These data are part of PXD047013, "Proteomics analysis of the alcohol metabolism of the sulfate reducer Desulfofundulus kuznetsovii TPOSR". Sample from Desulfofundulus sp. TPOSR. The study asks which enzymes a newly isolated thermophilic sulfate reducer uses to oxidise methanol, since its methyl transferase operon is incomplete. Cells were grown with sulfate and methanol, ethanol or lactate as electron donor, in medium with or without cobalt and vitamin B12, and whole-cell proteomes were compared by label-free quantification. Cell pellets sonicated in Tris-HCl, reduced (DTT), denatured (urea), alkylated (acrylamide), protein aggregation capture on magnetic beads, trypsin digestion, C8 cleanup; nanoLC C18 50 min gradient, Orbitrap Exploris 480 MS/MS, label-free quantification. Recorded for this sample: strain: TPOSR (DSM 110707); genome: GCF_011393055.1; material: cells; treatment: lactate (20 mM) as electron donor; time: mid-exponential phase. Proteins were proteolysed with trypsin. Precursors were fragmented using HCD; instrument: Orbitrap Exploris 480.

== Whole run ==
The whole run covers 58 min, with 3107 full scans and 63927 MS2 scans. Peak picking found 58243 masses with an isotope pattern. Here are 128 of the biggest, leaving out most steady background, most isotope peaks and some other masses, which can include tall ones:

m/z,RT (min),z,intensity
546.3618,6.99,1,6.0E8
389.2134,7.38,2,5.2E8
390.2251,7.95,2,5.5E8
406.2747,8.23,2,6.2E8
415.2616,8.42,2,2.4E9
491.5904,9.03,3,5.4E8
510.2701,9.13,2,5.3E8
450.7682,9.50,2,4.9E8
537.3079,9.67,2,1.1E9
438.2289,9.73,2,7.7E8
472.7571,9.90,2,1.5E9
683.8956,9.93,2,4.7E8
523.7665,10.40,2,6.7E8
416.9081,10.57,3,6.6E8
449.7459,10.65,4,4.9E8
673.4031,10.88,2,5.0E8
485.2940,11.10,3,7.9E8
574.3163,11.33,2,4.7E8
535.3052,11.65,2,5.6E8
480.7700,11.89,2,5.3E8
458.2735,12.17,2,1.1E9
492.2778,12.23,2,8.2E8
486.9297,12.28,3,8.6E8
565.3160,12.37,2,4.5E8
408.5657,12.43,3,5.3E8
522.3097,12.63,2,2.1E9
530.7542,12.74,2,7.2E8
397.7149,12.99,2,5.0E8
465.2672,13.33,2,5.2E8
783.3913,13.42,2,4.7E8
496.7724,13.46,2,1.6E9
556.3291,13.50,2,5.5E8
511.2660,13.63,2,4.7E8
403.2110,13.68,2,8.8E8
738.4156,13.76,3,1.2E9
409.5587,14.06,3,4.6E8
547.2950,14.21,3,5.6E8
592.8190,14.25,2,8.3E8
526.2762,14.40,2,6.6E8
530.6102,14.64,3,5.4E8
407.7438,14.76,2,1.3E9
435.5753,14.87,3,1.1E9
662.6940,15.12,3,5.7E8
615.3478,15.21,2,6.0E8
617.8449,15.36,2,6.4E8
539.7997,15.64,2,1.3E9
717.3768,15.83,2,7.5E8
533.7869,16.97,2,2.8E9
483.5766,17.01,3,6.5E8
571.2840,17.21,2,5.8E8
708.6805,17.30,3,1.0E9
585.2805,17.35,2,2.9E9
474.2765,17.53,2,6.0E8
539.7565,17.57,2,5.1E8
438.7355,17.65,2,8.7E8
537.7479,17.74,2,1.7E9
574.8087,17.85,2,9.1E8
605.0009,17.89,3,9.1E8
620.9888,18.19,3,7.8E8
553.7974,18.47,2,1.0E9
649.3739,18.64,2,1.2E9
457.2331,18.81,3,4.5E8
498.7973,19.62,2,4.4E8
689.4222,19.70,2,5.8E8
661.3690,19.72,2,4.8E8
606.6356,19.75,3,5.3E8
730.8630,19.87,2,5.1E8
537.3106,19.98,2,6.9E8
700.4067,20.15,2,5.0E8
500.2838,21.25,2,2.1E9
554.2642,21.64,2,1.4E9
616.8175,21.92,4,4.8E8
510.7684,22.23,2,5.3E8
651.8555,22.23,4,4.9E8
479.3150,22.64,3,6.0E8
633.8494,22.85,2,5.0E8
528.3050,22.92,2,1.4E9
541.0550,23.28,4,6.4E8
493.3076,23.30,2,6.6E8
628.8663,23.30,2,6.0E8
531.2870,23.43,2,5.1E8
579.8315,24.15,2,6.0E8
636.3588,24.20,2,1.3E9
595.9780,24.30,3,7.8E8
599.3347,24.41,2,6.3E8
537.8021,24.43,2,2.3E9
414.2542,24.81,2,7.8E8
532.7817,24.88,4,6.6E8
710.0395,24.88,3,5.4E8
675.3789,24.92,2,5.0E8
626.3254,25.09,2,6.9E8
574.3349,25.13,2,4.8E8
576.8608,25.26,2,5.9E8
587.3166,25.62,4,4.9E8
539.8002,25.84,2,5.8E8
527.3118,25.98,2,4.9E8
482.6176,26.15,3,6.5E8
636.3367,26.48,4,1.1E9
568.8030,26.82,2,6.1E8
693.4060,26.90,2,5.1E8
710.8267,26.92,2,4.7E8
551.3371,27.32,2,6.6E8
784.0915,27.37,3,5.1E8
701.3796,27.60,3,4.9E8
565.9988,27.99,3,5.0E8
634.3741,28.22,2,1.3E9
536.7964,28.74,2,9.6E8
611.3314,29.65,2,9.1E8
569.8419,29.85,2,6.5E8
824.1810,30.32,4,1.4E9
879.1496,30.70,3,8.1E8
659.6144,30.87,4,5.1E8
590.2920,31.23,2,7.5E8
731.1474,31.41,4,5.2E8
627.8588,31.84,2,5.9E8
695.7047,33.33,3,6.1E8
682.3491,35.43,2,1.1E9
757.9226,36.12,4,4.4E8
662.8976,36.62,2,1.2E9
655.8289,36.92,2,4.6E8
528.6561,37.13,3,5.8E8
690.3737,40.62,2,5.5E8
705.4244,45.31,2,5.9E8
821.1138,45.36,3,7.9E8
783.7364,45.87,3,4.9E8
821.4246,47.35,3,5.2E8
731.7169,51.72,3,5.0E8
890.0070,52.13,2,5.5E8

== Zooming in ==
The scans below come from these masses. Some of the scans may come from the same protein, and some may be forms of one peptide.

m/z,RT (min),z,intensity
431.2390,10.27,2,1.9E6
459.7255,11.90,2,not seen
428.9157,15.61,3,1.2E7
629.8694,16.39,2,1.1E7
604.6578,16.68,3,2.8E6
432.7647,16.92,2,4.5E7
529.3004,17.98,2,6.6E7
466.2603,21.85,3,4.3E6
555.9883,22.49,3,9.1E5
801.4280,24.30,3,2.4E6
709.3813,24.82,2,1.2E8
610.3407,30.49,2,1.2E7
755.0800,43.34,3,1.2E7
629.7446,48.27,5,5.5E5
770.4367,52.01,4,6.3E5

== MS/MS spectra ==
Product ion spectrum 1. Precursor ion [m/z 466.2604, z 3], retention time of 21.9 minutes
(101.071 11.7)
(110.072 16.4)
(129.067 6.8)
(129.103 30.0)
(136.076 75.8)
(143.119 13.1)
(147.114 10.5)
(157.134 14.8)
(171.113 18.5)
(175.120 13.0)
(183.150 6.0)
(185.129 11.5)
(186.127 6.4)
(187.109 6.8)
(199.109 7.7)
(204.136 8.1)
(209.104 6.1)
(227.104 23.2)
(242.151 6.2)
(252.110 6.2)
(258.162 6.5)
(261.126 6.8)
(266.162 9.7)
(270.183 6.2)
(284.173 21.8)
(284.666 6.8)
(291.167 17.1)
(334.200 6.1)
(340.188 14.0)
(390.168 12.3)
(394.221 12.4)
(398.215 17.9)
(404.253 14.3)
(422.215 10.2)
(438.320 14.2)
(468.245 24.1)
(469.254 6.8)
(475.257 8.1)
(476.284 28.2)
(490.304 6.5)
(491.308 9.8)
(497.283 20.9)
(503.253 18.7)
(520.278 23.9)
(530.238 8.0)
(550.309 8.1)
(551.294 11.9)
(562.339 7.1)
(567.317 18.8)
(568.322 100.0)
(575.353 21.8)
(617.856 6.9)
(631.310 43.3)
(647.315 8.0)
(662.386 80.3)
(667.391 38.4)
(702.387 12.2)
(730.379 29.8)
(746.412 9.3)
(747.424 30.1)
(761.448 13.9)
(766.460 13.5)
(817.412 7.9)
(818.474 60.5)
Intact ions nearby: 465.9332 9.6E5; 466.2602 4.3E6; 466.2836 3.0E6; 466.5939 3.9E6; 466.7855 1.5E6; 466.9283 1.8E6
Labelled peaks: 147.114 = y1, 284.173 = y2, 398.215 = y3, 497.283 = y4, 568.322 = y5, 284.666 = y5++, 667.391 = y6, 334.200 = y6++, 766.460 = y7, 261.126 = b2, 390.168 = b3, 503.253 = b4, 631.310 = b5, 730.379 = b6, 129.103 = y1-H2O, 266.162 = y2-H2O, 551.294 = y5-NH3, 475.257 = a4, 702.387 = a6, 340.188 = int PEI, 422.215 = int AVNH, 468.245 = int PEIQ, 567.317 = int PEIQV, 101.071 = immonium Q, 110.072 = immonium H, 136.076 = immonium Y
Rank 1: YPEIQVVAVNHK
P(correct): 98%
Source protein: Glyceraldehyde-3-phosphate dehydrogenase (SAMN02745219_00590, A0A1M6C463, Desulfofundulus thermosubterraneus)
Apparently also in the isolation window: LGVSVSTLR [z=2] - 171.113 = b2, 175.120 = y1, 270.183 = b3, 476.284 = y4, 575.353 = y5, 662.386 = y6, 818.474 = y8

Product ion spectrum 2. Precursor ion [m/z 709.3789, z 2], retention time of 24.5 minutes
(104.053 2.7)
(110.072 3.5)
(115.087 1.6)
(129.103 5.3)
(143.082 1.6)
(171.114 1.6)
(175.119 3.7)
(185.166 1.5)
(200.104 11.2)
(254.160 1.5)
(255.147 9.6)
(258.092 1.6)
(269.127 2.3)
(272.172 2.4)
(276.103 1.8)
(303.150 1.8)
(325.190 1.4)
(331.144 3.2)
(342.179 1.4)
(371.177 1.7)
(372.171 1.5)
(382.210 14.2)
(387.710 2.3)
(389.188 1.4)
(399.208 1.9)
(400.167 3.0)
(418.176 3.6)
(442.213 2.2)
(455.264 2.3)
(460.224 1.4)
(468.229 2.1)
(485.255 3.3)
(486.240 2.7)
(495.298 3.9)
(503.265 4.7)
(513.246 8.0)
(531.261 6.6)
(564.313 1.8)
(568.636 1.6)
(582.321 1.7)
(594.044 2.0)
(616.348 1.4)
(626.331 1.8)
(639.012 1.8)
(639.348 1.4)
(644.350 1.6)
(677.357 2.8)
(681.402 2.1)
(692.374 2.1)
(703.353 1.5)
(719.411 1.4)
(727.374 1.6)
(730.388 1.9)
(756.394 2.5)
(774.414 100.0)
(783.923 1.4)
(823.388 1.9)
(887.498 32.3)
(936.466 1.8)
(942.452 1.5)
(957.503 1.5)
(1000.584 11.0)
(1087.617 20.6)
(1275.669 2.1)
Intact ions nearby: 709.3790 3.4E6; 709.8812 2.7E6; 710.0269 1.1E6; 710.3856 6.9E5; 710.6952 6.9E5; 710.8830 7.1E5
Labelled peaks: 175.119 = y1, 677.357 = y7, 774.414 = y8, 387.710 = y8++, 887.498 = y9, 1000.584 = y10, 1087.617 = y11, 1275.669 = y13, 143.082 = b2, 200.104 = b3, 331.144 = b4, 418.176 = b5, 531.261 = b6, 644.350 = b7, 400.167 = b5-H2O, 513.246 = b6-H2O, 626.331 = b7-H2O, 115.087 = a2, 303.150 = a4, 503.265 = a6, 616.348 = a7, 258.092 = int GMS-H2O, 276.103 = int GMS, 389.188 = int GMSI, 104.053 = immonium M
Rank 1: AAGMSIIPTTTGAAR
P(correct): 99%
Source protein: Glyceraldehyde-3-phosphate dehydrogenase (SAMN02745219_00590, A0A1M6C463, Desulfofundulus thermosubterraneus)

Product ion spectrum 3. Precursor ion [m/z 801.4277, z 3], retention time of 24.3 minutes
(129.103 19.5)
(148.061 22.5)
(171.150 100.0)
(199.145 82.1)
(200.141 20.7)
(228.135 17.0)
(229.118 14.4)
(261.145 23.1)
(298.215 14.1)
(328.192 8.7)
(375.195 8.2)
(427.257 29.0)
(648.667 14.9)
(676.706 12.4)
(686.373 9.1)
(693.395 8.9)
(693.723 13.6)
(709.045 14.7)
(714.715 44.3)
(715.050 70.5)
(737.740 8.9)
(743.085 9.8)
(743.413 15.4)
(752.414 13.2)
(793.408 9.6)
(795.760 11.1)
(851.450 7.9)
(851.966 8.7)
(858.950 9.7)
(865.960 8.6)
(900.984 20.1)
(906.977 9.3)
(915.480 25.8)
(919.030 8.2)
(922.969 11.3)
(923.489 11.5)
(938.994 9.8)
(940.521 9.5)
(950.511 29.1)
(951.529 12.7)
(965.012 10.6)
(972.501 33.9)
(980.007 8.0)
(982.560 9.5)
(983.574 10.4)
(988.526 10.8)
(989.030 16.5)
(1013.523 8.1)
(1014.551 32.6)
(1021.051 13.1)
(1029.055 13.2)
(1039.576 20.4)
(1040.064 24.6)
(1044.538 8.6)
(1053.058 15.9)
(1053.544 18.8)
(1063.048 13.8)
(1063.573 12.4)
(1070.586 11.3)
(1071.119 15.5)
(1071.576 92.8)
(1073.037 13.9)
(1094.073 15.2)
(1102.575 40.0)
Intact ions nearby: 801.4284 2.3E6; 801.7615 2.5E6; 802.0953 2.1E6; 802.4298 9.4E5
Labelled peaks: 148.061 = y1, 261.145 = y2, 938.994 = y15++, 988.526 = y16++, 1102.575 = y18++, 199.145 = b2, 298.215 = b3, 427.257 = b4, 983.574 = b9, 900.984 = b15++, 950.511 = b16++, 1014.551 = b17++, 1071.576 = b18++, 906.977 = y15-CH4SO++, 980.007 = y16-NH3++, 1044.538 = y17-NH3++, 1094.073 = y18-NH3++, 1063.048 = b18-NH3++, 171.150 = a2, 795.760 = precursor-NH3+++, 200.141 = int QV-CO, 228.135 = int QV, 229.118 = int VE, 989.030 = y16++ iso1
Rank 1: VVVEVKSELEKM[Oxidation]REQVQNIE
P(correct): 99%
Source protein: TIGR00255 family protein (SAMN02745219_00478, A0A1M6BQM2, Desulfofundulus thermosubterraneus)

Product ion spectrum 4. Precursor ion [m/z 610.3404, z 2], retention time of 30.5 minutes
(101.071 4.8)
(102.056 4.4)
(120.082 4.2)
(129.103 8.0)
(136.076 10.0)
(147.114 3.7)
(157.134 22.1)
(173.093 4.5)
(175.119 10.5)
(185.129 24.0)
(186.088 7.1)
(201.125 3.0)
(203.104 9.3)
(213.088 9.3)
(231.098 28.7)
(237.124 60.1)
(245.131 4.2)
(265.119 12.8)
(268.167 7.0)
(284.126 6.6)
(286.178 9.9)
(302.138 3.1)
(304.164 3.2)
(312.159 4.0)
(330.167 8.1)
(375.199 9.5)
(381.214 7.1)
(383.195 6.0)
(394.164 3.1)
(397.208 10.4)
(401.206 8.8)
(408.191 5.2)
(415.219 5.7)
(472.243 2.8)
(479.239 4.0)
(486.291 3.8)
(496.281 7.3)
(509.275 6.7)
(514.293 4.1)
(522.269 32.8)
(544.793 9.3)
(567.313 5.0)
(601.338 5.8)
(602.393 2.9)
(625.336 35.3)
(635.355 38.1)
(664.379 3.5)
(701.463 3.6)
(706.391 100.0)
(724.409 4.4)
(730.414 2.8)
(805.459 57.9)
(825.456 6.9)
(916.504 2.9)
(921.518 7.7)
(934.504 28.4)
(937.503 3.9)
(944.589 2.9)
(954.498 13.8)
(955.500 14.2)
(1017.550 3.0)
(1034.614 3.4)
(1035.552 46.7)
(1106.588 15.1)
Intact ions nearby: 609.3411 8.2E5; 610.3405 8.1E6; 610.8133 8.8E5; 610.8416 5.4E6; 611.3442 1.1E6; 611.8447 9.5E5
Labelled peaks: 175.119 = y1, 304.164 = y2, 375.199 = y3, 522.269 = y4, 635.355 = y5, 706.391 = y6, 805.459 = y7, 934.504 = y8, 1035.552 = y9, 1106.588 = y10, 185.129 = b2, 286.178 = b3, 415.219 = b4, 514.293 = b5, 1017.550 = y9-H2O, 509.275 = y9-H2O++, 544.793 = y10-H2O++, 268.167 = b3-H2O, 397.208 = b4-H2O, 496.281 = b5-H2O, 567.313 = b6-H2O, 157.134 = a2, 486.291 = a5, 601.338 = precursor-H2O++, 173.093 = int AT, 203.104 = int TE-CO, 213.088 = int TE-H2O, 231.098 = int TE, 284.126 = int ATE-H2O, 302.138 = int ATE, 312.159 = int TEV-H2O, 330.167 = int TEV, 401.206 = int ATEV, 102.056 = immonium E, 120.082 = immonium F
Rank 1: LATEVAIFAER
P(correct): 99%
Source protein: TIGR00255 family protein (SAMN02745219_00478, A0A1M6BQM2, Desulfofundulus thermosubterraneus)

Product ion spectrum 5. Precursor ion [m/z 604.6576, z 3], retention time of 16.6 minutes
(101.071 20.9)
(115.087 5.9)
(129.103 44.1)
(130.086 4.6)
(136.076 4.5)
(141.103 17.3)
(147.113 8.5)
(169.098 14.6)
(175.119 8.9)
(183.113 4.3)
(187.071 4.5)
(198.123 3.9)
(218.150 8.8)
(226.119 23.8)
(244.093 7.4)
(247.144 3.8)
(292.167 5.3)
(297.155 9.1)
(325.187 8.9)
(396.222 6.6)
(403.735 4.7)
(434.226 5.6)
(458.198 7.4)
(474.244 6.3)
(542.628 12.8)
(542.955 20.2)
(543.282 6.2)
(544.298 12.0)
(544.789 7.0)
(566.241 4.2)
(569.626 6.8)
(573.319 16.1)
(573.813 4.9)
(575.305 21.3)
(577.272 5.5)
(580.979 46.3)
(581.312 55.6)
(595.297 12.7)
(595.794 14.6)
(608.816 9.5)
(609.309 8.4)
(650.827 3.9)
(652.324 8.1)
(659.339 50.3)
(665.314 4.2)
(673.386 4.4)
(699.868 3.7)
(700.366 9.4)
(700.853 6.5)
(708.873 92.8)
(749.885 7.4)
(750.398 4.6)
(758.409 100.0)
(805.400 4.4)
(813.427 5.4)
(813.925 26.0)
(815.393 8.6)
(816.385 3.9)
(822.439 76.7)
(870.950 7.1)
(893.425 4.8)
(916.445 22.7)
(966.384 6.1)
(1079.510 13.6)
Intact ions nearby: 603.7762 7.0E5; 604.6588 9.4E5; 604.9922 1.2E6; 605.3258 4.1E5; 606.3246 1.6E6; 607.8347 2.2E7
Labelled peaks: 175.119 = y1, 544.298 = y8++, 608.816 = y9++, 659.339 = y10++, 708.873 = y11++, 758.409 = y12++, 822.439 = y13++, 580.979 = y14+++, 169.098 = b2, 297.155 = b3, 396.222 = b4, 650.827 = y10-NH3++, 699.868 = y11-H2O++, 700.366 = y11-NH3++, 813.427 = y13-H2O++, 813.925 = y13-NH3++, 141.103 = a2, 198.123 = int PQ-CO, 226.119 = int PQ, 325.187 = int PQV, 101.071 = immonium Q, 136.076 = immonium Y, 581.312 = y14+++ iso1
Rank 1: APQVVTEYHNRLTQR
P(correct): 99%
Source protein: TIGR00255 family protein (SAMN02745219_00478, A0A1M6BQM2, Desulfofundulus thermosubterraneus)

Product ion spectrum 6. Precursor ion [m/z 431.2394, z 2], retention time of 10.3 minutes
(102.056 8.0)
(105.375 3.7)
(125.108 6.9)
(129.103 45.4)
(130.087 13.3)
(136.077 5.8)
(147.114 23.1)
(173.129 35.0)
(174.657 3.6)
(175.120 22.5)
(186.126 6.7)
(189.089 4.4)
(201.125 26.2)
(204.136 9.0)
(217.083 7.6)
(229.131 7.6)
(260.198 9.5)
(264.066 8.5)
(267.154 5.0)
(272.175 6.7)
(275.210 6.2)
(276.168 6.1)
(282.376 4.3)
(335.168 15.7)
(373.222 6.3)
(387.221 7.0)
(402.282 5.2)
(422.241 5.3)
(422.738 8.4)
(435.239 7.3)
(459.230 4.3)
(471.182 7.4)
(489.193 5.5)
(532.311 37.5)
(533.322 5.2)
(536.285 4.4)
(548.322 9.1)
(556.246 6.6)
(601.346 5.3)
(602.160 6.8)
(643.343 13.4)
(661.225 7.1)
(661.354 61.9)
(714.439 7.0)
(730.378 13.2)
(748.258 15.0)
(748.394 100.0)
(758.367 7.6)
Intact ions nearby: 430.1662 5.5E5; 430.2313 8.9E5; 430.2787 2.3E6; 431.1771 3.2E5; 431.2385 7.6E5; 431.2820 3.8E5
Labelled peaks: 147.114 = y1, 260.198 = y2, 532.311 = y5, 661.354 = y6, 748.394 = y7, 201.125 = b2, 129.103 = y1-H2O, 130.087 = y1-NH3, 643.343 = y6-H2O, 730.378 = y7-H2O, 173.129 = a2, 189.089 = int SE-CO, 217.083 = int SE, 102.056 = immonium E
Rank 1: LSEGSQLK
P(correct): 98%
Source protein: TIGR00255 family protein (SAMN02745219_00478, A0A1M6BQM2, Desulfofundulus thermosubterraneus)

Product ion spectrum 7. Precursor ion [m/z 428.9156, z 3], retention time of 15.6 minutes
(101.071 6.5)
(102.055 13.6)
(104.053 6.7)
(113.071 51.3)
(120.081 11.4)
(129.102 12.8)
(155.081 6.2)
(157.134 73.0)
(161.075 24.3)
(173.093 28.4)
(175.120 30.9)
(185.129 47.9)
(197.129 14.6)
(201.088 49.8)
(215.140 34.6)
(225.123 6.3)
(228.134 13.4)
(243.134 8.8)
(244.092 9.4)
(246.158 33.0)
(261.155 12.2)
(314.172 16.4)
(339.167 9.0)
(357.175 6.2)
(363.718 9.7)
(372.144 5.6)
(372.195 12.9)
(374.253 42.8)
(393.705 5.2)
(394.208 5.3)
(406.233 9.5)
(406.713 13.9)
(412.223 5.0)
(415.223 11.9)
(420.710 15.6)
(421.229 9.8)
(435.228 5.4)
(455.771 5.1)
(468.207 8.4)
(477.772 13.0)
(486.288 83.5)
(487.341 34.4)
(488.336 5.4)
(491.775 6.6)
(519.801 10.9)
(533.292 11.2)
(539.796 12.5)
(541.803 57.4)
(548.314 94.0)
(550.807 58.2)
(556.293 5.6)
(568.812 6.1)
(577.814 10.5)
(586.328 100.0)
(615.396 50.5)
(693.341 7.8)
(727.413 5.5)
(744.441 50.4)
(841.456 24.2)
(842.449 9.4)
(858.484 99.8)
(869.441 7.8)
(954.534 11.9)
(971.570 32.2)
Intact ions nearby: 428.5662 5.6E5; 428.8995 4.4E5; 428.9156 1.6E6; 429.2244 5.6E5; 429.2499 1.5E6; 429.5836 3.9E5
Labelled peaks: 175.120 = y1, 246.158 = y2, 374.253 = y3, 487.341 = y4, 615.396 = y5, 744.441 = y6, 858.484 = y7, 971.570 = y8, 486.288 = y8++, 550.807 = y9++, 586.328 = y10++, 185.129 = b2, 314.172 = b3, 727.413 = y6-NH3, 363.718 = y6-H2O++, 841.456 = y7-NH3, 421.229 = y7-NH3++, 954.534 = y8-NH3, 477.772 = y8-NH3++, 541.803 = y9-H2O++, 577.814 = y10-NH3++, 157.134 = a2, 173.093 = int AE-CO, 201.088 = int AE, 215.140 = int EL-CO, 225.123 = int EL-H2O, 228.134 = int LN, 243.134 = int EL, 244.092 = int NE, 101.071 = immonium Q, 102.055 = immonium E
Rank 1: IAELNEQIKAR
P(correct): 99%
Source protein: TIGR00255 family protein (SAMN02745219_00478, A0A1M6BQM2, Desulfofundulus thermosubterraneus)

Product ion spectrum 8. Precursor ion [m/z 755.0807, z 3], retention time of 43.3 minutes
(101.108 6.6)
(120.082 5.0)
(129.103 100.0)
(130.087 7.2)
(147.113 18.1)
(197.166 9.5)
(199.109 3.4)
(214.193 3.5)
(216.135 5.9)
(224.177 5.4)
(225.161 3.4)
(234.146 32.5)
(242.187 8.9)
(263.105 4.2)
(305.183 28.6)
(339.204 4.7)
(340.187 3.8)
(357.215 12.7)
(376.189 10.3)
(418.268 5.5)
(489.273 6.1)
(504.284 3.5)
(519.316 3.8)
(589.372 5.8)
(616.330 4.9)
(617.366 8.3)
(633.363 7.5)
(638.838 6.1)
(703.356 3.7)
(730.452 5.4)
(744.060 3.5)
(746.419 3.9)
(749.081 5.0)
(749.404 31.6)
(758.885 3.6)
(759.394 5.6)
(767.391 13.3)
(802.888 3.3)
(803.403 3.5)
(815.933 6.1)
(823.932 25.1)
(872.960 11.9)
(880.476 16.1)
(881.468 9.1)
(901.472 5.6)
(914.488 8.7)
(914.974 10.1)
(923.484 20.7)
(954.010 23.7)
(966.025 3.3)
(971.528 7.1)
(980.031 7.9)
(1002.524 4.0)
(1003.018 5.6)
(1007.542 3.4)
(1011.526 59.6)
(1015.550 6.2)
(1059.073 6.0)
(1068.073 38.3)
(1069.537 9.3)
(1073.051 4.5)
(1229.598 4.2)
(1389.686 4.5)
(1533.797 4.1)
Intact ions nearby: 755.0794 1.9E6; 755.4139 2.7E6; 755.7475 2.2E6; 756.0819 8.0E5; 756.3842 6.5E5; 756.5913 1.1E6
Labelled peaks: 147.113 = y1, 234.146 = y2, 305.183 = y3, 418.268 = y4, 519.316 = y5, 633.363 = y6, 638.838 = y11++, 703.356 = y12++, 767.391 = y13++, 823.932 = y14++, 880.476 = y15++, 954.010 = y16++, 1011.526 = y17++, 1068.073 = y18++, 242.187 = b2, 357.215 = b3, 504.284 = b4, 617.366 = b5, 730.452 = b6, 759.394 = b12++, 815.933 = b13++, 872.960 = b14++, 923.484 = b15++, 980.031 = b16++, 1015.550 = b17++, 129.103 = y1-H2O, 130.087 = y1-NH3, 216.135 = y2-H2O, 616.330 = y6-NH3, 758.885 = y13-NH3++, 1002.524 = y17-H2O++, 1003.018 = y17-NH3++, 224.177 = b2-H2O, 225.161 = b2-NH3, 339.204 = b3-H2O, 340.187 = b3-NH3, 914.974 = b15-NH3++, 101.108 = a1, 214.193 = a2, 589.372 = a5, 749.081 = precursor-H2O+++, 749.404 = precursor-NH3+++, 263.105 = int DF, 376.189 = int LDF, 489.273 = int LDFL, 120.082 = immonium F
Rank 1: KLDFLIQEMNREINTIASK
P(correct): 99%
Source protein: TIGR00255 family protein (SAMN02745219_00478, A0A1M6BQM2, Desulfofundulus thermosubterraneus)

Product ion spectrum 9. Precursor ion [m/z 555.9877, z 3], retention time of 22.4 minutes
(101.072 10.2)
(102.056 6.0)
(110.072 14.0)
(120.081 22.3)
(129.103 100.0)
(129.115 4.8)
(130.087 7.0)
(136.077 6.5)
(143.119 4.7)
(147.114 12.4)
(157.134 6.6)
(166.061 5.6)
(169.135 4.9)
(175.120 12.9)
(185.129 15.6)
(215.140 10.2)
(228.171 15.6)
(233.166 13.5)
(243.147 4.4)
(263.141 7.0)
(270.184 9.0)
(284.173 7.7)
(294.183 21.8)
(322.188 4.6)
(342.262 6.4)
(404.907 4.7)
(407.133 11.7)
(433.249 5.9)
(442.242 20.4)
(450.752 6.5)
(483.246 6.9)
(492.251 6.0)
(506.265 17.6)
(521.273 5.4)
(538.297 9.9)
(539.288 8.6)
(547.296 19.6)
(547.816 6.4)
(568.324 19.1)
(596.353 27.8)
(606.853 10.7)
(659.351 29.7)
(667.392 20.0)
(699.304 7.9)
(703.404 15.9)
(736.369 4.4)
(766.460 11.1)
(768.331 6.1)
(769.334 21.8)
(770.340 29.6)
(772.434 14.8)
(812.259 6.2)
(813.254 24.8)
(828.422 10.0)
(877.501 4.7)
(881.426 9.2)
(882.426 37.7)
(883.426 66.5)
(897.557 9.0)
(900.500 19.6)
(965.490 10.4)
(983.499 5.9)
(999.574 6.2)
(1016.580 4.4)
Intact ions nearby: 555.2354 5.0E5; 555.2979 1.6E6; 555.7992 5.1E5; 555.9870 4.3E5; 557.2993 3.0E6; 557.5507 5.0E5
Relative to scan 1, this peptide measures about 269.18 Da heavier. The peaks in common include scan 1's y1, y2, y5, y6 and y7. Shifted by that mass: that scan's b3 to 659.351 (b5 here), b4 to 772.434 (b6 here), b5 to 900.500 (b7 here), b6 to 999.574 (b8 here).
Labelled peaks: 147.114 = y1, 284.173 = y2, 568.324 = y5, 667.392 = y6, 766.460 = y7, 659.351 = b5, 772.434 = b6, 900.500 = b7, 450.752 = b7++, 999.574 = b8, 129.103 = y1-H2O, 130.087 = y1-NH3, 877.501 = y8-NH3, 442.242 = b7-NH3++, 270.184 = int VVA, 101.072 = immonium Q, 102.056 = immonium E, 110.072 = immonium H, 129.115 = immonium R, 136.077 = immonium Y
Rank 1: LRYPEIQVVAVNHK
P(correct): 99%
Source protein: Glyceraldehyde-3-phosphate dehydrogenase (SAMN02745219_00590, A0A1M6C463, Desulfofundulus thermosubterraneus)

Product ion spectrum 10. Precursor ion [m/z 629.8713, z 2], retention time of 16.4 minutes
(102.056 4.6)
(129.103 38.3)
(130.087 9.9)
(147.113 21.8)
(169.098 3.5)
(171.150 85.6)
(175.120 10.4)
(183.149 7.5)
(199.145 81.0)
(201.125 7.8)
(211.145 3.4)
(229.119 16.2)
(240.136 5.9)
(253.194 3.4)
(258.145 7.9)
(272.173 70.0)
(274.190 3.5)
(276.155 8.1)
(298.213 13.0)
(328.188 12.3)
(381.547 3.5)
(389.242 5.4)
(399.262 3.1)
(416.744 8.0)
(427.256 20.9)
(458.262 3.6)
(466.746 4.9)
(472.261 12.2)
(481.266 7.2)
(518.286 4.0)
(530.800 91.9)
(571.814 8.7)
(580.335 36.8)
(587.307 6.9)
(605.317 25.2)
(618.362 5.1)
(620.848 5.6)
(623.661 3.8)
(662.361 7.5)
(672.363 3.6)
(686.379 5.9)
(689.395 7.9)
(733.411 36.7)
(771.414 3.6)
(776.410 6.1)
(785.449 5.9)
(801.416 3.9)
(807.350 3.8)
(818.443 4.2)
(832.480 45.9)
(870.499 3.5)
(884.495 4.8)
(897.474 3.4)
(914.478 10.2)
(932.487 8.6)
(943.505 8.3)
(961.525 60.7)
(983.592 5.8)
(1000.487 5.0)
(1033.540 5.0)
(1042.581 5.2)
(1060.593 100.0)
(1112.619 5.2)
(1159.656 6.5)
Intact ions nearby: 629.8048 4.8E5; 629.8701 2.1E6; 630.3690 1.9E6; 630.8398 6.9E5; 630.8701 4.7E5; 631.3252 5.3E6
Against scan 3, this peptide measures about 1143.53 Da lighter. Shared peaks include scan 3's b2, b3 and b4. Moved by the same mass, divided by the ion's charge: that scan's y18++ to 530.800 (y9++ here).
Labelled peaks: 147.113 = y1, 276.155 = y2, 389.242 = y3, 518.286 = y4, 605.317 = y5, 733.411 = y6, 832.480 = y7, 416.744 = y7++, 961.525 = y8, 481.266 = y8++, 1060.593 = y9, 530.800 = y9++, 1159.656 = y10, 580.335 = y10++, 199.145 = b2, 298.213 = b3, 427.256 = b4, 870.499 = b8, 1112.619 = b10, 129.103 = y1-H2O, 130.087 = y1-NH3, 258.145 = y2-H2O, 587.307 = y5-H2O, 943.505 = y8-H2O, 472.261 = y8-H2O++, 1042.581 = y9-H2O, 171.150 = a2, 399.262 = a4, 201.125 = int VE-CO, 229.119 = int VE, 328.188 = int VVE, 458.262 = int KSEL, 102.056 = immonium E
Rank 1: VVVEVKSELEK
P(correct): 99%
Source protein: TIGR00255 family protein (SAMN02745219_00478, A0A1M6BQM2, Desulfofundulus thermosubterraneus)

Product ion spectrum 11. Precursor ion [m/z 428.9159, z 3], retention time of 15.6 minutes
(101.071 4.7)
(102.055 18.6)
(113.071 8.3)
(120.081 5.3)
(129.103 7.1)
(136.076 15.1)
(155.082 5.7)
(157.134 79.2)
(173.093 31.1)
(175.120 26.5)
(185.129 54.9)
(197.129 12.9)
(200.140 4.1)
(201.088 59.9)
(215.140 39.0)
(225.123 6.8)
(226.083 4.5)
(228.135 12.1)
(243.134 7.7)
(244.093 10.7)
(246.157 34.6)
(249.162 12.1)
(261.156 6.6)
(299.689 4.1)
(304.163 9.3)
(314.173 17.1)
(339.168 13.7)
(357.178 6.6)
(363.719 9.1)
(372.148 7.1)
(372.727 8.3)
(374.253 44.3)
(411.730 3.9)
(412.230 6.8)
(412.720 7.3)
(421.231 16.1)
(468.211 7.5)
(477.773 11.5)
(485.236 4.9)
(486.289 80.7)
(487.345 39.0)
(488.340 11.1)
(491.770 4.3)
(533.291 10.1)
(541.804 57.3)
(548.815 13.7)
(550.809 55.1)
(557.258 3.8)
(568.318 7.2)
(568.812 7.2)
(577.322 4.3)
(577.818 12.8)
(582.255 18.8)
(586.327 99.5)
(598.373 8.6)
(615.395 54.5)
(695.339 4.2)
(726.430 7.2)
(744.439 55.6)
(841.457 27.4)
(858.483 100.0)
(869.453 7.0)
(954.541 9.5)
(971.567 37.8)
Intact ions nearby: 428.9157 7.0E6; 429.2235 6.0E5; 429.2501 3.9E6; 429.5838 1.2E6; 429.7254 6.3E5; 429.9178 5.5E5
The same precursor as scan 7 and at about the same time. The peaks in common include scan 7's y3, y5, y6, y7, y8, y8++, y9++ and y10++.
Labelled peaks: 175.120 = y1, 246.157 = y2, 374.253 = y3, 615.395 = y5, 744.439 = y6, 372.727 = y6++, 858.483 = y7, 971.567 = y8, 486.289 = y8++, 550.809 = y9++, 586.327 = y10++, 185.129 = b2, 314.173 = b3, 598.373 = y5-NH3, 299.689 = y5-NH3++, 726.430 = y6-H2O, 363.719 = y6-H2O++, 841.457 = y7-NH3, 421.231 = y7-NH3++, 954.541 = y8-NH3, 477.773 = y8-NH3++, 541.804 = y9-H2O++, 577.322 = y10-H2O++, 577.818 = y10-NH3++, 157.134 = a2, 173.093 = int AE-CO, 200.140 = int KA, 201.088 = int AE, 215.140 = int EL-CO, 225.123 = int EL-H2O, 226.083 = int NE-H2O, 228.135 = int LN, 243.134 = int EL, 244.093 = int NE, 339.168 = int ELN-H2O, 357.178 = int ELN, 485.236 = int LNEQ, 101.071 = immonium Q, 102.055 = immonium E
Rank 1: IAELNEQIKAR
P(correct): 99%
Source protein: TIGR00255 family protein (SAMN02745219_00478, A0A1M6BQM2, Desulfofundulus thermosubterraneus)

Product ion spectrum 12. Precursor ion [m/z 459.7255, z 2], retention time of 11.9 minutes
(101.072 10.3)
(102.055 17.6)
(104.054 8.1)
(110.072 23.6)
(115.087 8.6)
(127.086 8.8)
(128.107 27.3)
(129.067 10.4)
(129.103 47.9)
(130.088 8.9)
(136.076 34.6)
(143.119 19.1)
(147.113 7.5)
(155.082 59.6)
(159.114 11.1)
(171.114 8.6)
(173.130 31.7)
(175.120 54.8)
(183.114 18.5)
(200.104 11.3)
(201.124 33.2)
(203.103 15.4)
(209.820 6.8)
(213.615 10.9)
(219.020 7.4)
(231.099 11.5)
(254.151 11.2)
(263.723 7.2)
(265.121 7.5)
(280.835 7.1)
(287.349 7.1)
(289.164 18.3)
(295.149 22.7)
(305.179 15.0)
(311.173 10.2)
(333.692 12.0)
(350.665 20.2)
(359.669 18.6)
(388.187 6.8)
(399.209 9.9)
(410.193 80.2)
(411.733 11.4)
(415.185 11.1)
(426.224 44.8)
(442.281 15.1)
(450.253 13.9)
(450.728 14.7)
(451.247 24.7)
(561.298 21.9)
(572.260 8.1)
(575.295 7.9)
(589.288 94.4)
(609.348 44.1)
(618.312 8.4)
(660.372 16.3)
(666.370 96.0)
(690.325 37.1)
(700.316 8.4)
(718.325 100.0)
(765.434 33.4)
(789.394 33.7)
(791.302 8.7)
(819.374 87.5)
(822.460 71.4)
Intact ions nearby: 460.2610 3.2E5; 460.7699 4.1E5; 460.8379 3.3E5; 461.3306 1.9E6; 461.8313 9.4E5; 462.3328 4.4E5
Labelled peaks: 175.120 = y1, 289.164 = y2, 426.224 = y3, 589.288 = y4, 295.149 = y4++, 718.325 = y5, 359.669 = y5++, 819.374 = y6, 410.193 = y6++, 201.124 = b2, 572.260 = y4-NH3, 700.316 = y5-H2O, 350.665 = y5-H2O++, 183.114 = b2-H2O, 173.130 = a2, 203.103 = int TE-CO, 231.099 = int TE, 102.055 = immonium E, 110.072 = immonium H, 136.076 = immonium Y
Rank 1: VTEYHNR
P(correct): 99%
Source protein: TIGR00255 family protein (SAMN02745219_00478, A0A1M6BQM2, Desulfofundulus thermosubterraneus)

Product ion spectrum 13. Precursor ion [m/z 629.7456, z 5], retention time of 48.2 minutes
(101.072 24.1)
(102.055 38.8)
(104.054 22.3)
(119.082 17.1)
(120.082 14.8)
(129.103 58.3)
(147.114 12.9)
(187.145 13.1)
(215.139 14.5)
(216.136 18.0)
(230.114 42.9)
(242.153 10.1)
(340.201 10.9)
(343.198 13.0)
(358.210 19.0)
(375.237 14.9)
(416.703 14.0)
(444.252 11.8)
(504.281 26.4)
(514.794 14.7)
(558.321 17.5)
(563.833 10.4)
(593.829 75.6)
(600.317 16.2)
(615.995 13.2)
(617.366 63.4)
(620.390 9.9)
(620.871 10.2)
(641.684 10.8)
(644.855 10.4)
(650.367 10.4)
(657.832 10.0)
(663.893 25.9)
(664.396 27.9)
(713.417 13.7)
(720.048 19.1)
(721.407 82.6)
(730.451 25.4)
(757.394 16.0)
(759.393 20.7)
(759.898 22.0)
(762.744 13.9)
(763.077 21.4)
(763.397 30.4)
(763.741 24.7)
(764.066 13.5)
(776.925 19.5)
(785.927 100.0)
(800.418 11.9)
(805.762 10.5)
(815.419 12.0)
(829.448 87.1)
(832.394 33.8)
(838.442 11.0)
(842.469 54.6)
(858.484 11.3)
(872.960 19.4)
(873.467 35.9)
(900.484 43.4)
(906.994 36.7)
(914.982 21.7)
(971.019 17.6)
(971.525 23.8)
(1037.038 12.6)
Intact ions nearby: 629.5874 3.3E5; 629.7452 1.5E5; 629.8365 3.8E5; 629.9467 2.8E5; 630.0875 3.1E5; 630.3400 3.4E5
Relative to scan 8, the neutral mass is about 881.47 Da heavier. The peaks in common include that scan's b4, b5, b6, b12++ and b14++.
Labelled peaks: 375.237 = y3, 829.448 = y7, 900.484 = y8, 514.794 = y9++, 593.829 = y11++, 650.367 = y12++, 720.048 = y19+++, 763.077 = y20+++, 805.762 = y21+++, 504.281 = b4, 617.366 = b5, 730.451 = b6, 759.393 = b12++, 872.960 = b14++, 615.995 = b15+++, 358.210 = y3-NH3, 713.417 = b6-NH3, 914.982 = b15-NH3++, 971.019 = b16-H2O++, 971.525 = b16-NH3++, 101.072 = immonium Q, 102.055 = immonium E, 104.054 = immonium M, 120.082 = immonium F, 759.898 = b12++ iso1, 873.467 = b14++ iso1
Rank 1: KLDFLIQEMNREINTIASKAPDLEISR
P(correct): 99%
Source protein: TIGR00255 family protein (SAMN02745219_00478, A0A1M6BQM2, Desulfofundulus thermosubterraneus)

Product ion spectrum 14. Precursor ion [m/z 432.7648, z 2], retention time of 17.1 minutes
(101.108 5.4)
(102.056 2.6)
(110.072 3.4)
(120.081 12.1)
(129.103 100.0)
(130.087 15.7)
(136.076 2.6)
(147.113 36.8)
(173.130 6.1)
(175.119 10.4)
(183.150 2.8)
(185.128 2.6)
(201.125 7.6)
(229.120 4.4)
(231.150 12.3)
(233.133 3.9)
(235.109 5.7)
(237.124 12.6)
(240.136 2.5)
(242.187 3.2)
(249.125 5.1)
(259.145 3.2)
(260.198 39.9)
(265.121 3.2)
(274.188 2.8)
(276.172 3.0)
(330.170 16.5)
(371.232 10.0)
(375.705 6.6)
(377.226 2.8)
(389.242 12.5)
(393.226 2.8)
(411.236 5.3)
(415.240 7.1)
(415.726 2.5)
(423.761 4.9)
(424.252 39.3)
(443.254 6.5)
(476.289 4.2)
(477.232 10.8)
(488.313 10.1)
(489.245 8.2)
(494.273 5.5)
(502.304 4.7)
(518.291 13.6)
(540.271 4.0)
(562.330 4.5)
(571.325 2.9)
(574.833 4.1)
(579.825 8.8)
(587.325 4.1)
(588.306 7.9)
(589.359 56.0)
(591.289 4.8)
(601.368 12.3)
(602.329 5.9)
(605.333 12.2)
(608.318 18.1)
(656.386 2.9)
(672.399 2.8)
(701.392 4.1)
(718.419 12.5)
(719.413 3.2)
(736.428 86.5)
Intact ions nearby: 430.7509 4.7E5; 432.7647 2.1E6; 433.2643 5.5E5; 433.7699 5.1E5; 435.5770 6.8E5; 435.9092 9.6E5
Labelled peaks: 147.113 = y1, 260.198 = y2, 389.242 = y3, 488.313 = y4, 589.359 = y5, 736.428 = y6, 276.172 = b2, 476.289 = b4, 605.333 = b5, 718.419 = b6, 129.103 = y1-H2O, 130.087 = y1-NH3, 242.187 = y2-H2O, 371.232 = y3-H2O, 259.145 = b2-NH3, 587.325 = b5-H2O, 588.306 = b5-NH3, 701.392 = b6-NH3, 101.108 = a1, 423.761 = precursor-H2O++, 424.252 = precursor-NH3++, 173.130 = int TV-CO, 201.125 = int TV, 229.120 = int VE, 249.125 = int FT, 330.170 = int TVE, 443.254 = int TVEL, 102.056 = immonium E, 120.081 = immonium F
Rank 1: KFTVELK
P(correct): 99%
Source protein: TIGR00255 family protein (SAMN02745219_00478, A0A1M6BQM2, Desulfofundulus thermosubterraneus)

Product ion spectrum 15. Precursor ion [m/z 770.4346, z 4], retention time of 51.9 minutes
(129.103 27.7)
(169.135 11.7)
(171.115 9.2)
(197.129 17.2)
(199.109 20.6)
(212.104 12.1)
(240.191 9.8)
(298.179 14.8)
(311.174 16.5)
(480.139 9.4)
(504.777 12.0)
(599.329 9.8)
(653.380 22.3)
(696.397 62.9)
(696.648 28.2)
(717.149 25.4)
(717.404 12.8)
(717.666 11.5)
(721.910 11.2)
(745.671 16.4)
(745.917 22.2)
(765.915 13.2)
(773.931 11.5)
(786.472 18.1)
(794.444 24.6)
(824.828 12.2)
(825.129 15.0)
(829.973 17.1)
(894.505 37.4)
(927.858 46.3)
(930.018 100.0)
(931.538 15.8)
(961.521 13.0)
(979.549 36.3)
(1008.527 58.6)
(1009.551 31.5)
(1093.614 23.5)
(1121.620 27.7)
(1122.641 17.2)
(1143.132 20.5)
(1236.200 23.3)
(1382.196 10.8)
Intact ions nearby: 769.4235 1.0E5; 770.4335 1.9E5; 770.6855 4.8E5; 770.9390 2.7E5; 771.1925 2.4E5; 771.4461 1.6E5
Labelled peaks: 1093.614 = y20++, 1143.132 = y21++, 1236.200 = y23++, 927.858 = y26+++, 961.521 = y27+++, 197.129 = b2, 298.179 = b3, 794.444 = b8, 1008.527 = b10, 129.103 = y1-H2O, 169.135 = a2, 765.915 = precursor-H2O++++, 311.174 = int PNV
Rank 1: VPTPNVSVVDFVAQLSRPVTVE[Methyl]EVNGALK
P(correct): 10%
Competing matches: VPTPNVSVVDFVAQLSRPVTVEE[Methyl]VNGALK - 10%; VPTPNVSVVD[Methyl]FVAQLSRPVTVEEVNGALK - 10%; VPTPNVSVVDFVAQLSR[Methyl]PVTVEEVNGALK - 5%
Localization is not certain.
Source protein: Glyceraldehyde-3-phosphate dehydrogenase (SAMN02745219_00590, A0A1M6C463, Desulfofundulus thermosubterraneus), if the peptide is right

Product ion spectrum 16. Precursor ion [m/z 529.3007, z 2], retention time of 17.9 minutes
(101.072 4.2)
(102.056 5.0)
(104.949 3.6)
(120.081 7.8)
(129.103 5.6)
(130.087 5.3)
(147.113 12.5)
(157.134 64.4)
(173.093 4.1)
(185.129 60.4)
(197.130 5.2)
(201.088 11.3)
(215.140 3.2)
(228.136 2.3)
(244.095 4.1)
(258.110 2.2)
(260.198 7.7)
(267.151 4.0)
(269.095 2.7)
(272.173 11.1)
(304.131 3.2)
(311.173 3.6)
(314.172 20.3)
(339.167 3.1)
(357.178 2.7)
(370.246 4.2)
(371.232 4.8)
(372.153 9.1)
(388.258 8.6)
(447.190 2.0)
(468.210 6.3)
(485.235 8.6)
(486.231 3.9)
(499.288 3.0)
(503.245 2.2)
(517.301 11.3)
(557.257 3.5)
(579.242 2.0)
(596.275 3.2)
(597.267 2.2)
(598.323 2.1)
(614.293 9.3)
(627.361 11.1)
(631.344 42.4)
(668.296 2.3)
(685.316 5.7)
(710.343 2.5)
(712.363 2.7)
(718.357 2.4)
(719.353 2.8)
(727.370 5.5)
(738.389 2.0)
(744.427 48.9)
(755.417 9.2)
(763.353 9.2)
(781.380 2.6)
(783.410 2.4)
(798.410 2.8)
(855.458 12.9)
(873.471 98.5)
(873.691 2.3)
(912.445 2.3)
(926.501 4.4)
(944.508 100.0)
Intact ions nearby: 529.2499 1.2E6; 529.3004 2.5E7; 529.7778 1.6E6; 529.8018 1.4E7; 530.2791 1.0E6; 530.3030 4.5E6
Against scan 7, the neutral mass is about 227.14 Da lighter. The peaks in common include scan 7's b2 and b3. Moved by the same mass: that scan's y3 to 147.113 (y1 here), y4 to 260.198 (y2 here), y5 to 388.258 (y3 here), y6 to 517.301 (y4 here), y7 to 631.344 (y5 here).
Labelled peaks: 147.113 = y1, 260.198 = y2, 388.258 = y3, 517.301 = y4, 631.344 = y5, 744.427 = y6, 873.471 = y7, 944.508 = y8, 185.129 = b2, 314.172 = b3, 129.103 = y1-H2O, 130.087 = y1-NH3, 370.246 = y3-H2O, 371.232 = y3-NH3, 499.288 = y4-H2O, 855.458 = y7-H2O, 926.501 = y8-H2O, 781.380 = b7-NH3, 157.134 = a2, 173.093 = int AE-CO, 201.088 = int AE, 228.136 = int LN, 244.095 = int NE, 258.110 = int EQ, 339.167 = int ELN-H2O, 357.178 = int ELN, 372.153 = int NEQ, 485.235 = int LNEQ, 101.072 = immonium Q, 102.056 = immonium E
Rank 1: IAELNEQIK
P(correct): 99%
Source protein: TIGR00255 family protein (SAMN02745219_00478, A0A1M6BQM2, Desulfofundulus thermosubterraneus)

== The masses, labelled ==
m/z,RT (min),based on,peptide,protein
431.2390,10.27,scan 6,LSEGSQLK,TIGR00255 family protein (A0A1M6BQM2)
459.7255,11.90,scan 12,VTEYHNR,TIGR00255 family protein (A0A1M6BQM2)
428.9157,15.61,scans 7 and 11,IAELNEQIKAR,TIGR00255 family protein (A0A1M6BQM2)
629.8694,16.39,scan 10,VVVEVKSELEK,TIGR00255 family protein (A0A1M6BQM2)
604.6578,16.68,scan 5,APQVVTEYHNRLTQR,TIGR00255 family protein (A0A1M6BQM2)
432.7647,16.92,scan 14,KFTVELK,TIGR00255 family protein (A0A1M6BQM2)
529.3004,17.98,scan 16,IAELNEQIK,TIGR00255 family protein (A0A1M6BQM2)
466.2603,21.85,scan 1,YPEIQVVAVNHK,Glyceraldehyde-3-phosphate dehydrogenase (A0A1M6C463)
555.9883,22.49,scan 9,LRYPEIQVVAVNHK,Glyceraldehyde-3-phosphate dehydrogenase (A0A1M6C463)
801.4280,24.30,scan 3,VVVEVKSELEKM[Oxidation]REQVQNIE,TIGR00255 family protein (A0A1M6BQM2)
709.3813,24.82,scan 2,AAGMSIIPTTTGAAR,Glyceraldehyde-3-phosphate dehydrogenase (A0A1M6C463)
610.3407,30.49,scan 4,LATEVAIFAER,TIGR00255 family protein (A0A1M6BQM2)
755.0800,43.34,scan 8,KLDFLIQEMNREINTIASK,TIGR00255 family protein (A0A1M6BQM2)
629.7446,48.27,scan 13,KLDFLIQEMNREINTIASKAPDLEISR,TIGR00255 family protein (A0A1M6BQM2)
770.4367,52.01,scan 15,VPTPNVSVVDFVAQLSRPVTVE[Methyl]EVNGALK (only a guess),"Glyceraldehyde-3-phosphate dehydrogenase (A0A1M6C463), if the peptide is right"

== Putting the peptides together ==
- Scans 1, 2 and 9: 3 peptides of Glyceraldehyde-3-phosphate dehydrogenase (SAMN02745219_00590, A0A1M6C463, Desulfofundulus thermosubterraneus). These scans cover residues 22-35 and 208-222 of its 343 residues. Scan 15 may belong here too.
- Scans 3, 4, 5, 6, 7, 8, 10, 11, 12, 13, 14 and 16: 11 peptides of TIGR00255 family protein (SAMN02745219_00478, A0A1M6BQM2, Desulfofundulus thermosubterraneus). These scans cover residues 19-25, 149-156, 166-191, 206-216 and 246-292 of its 292 residues.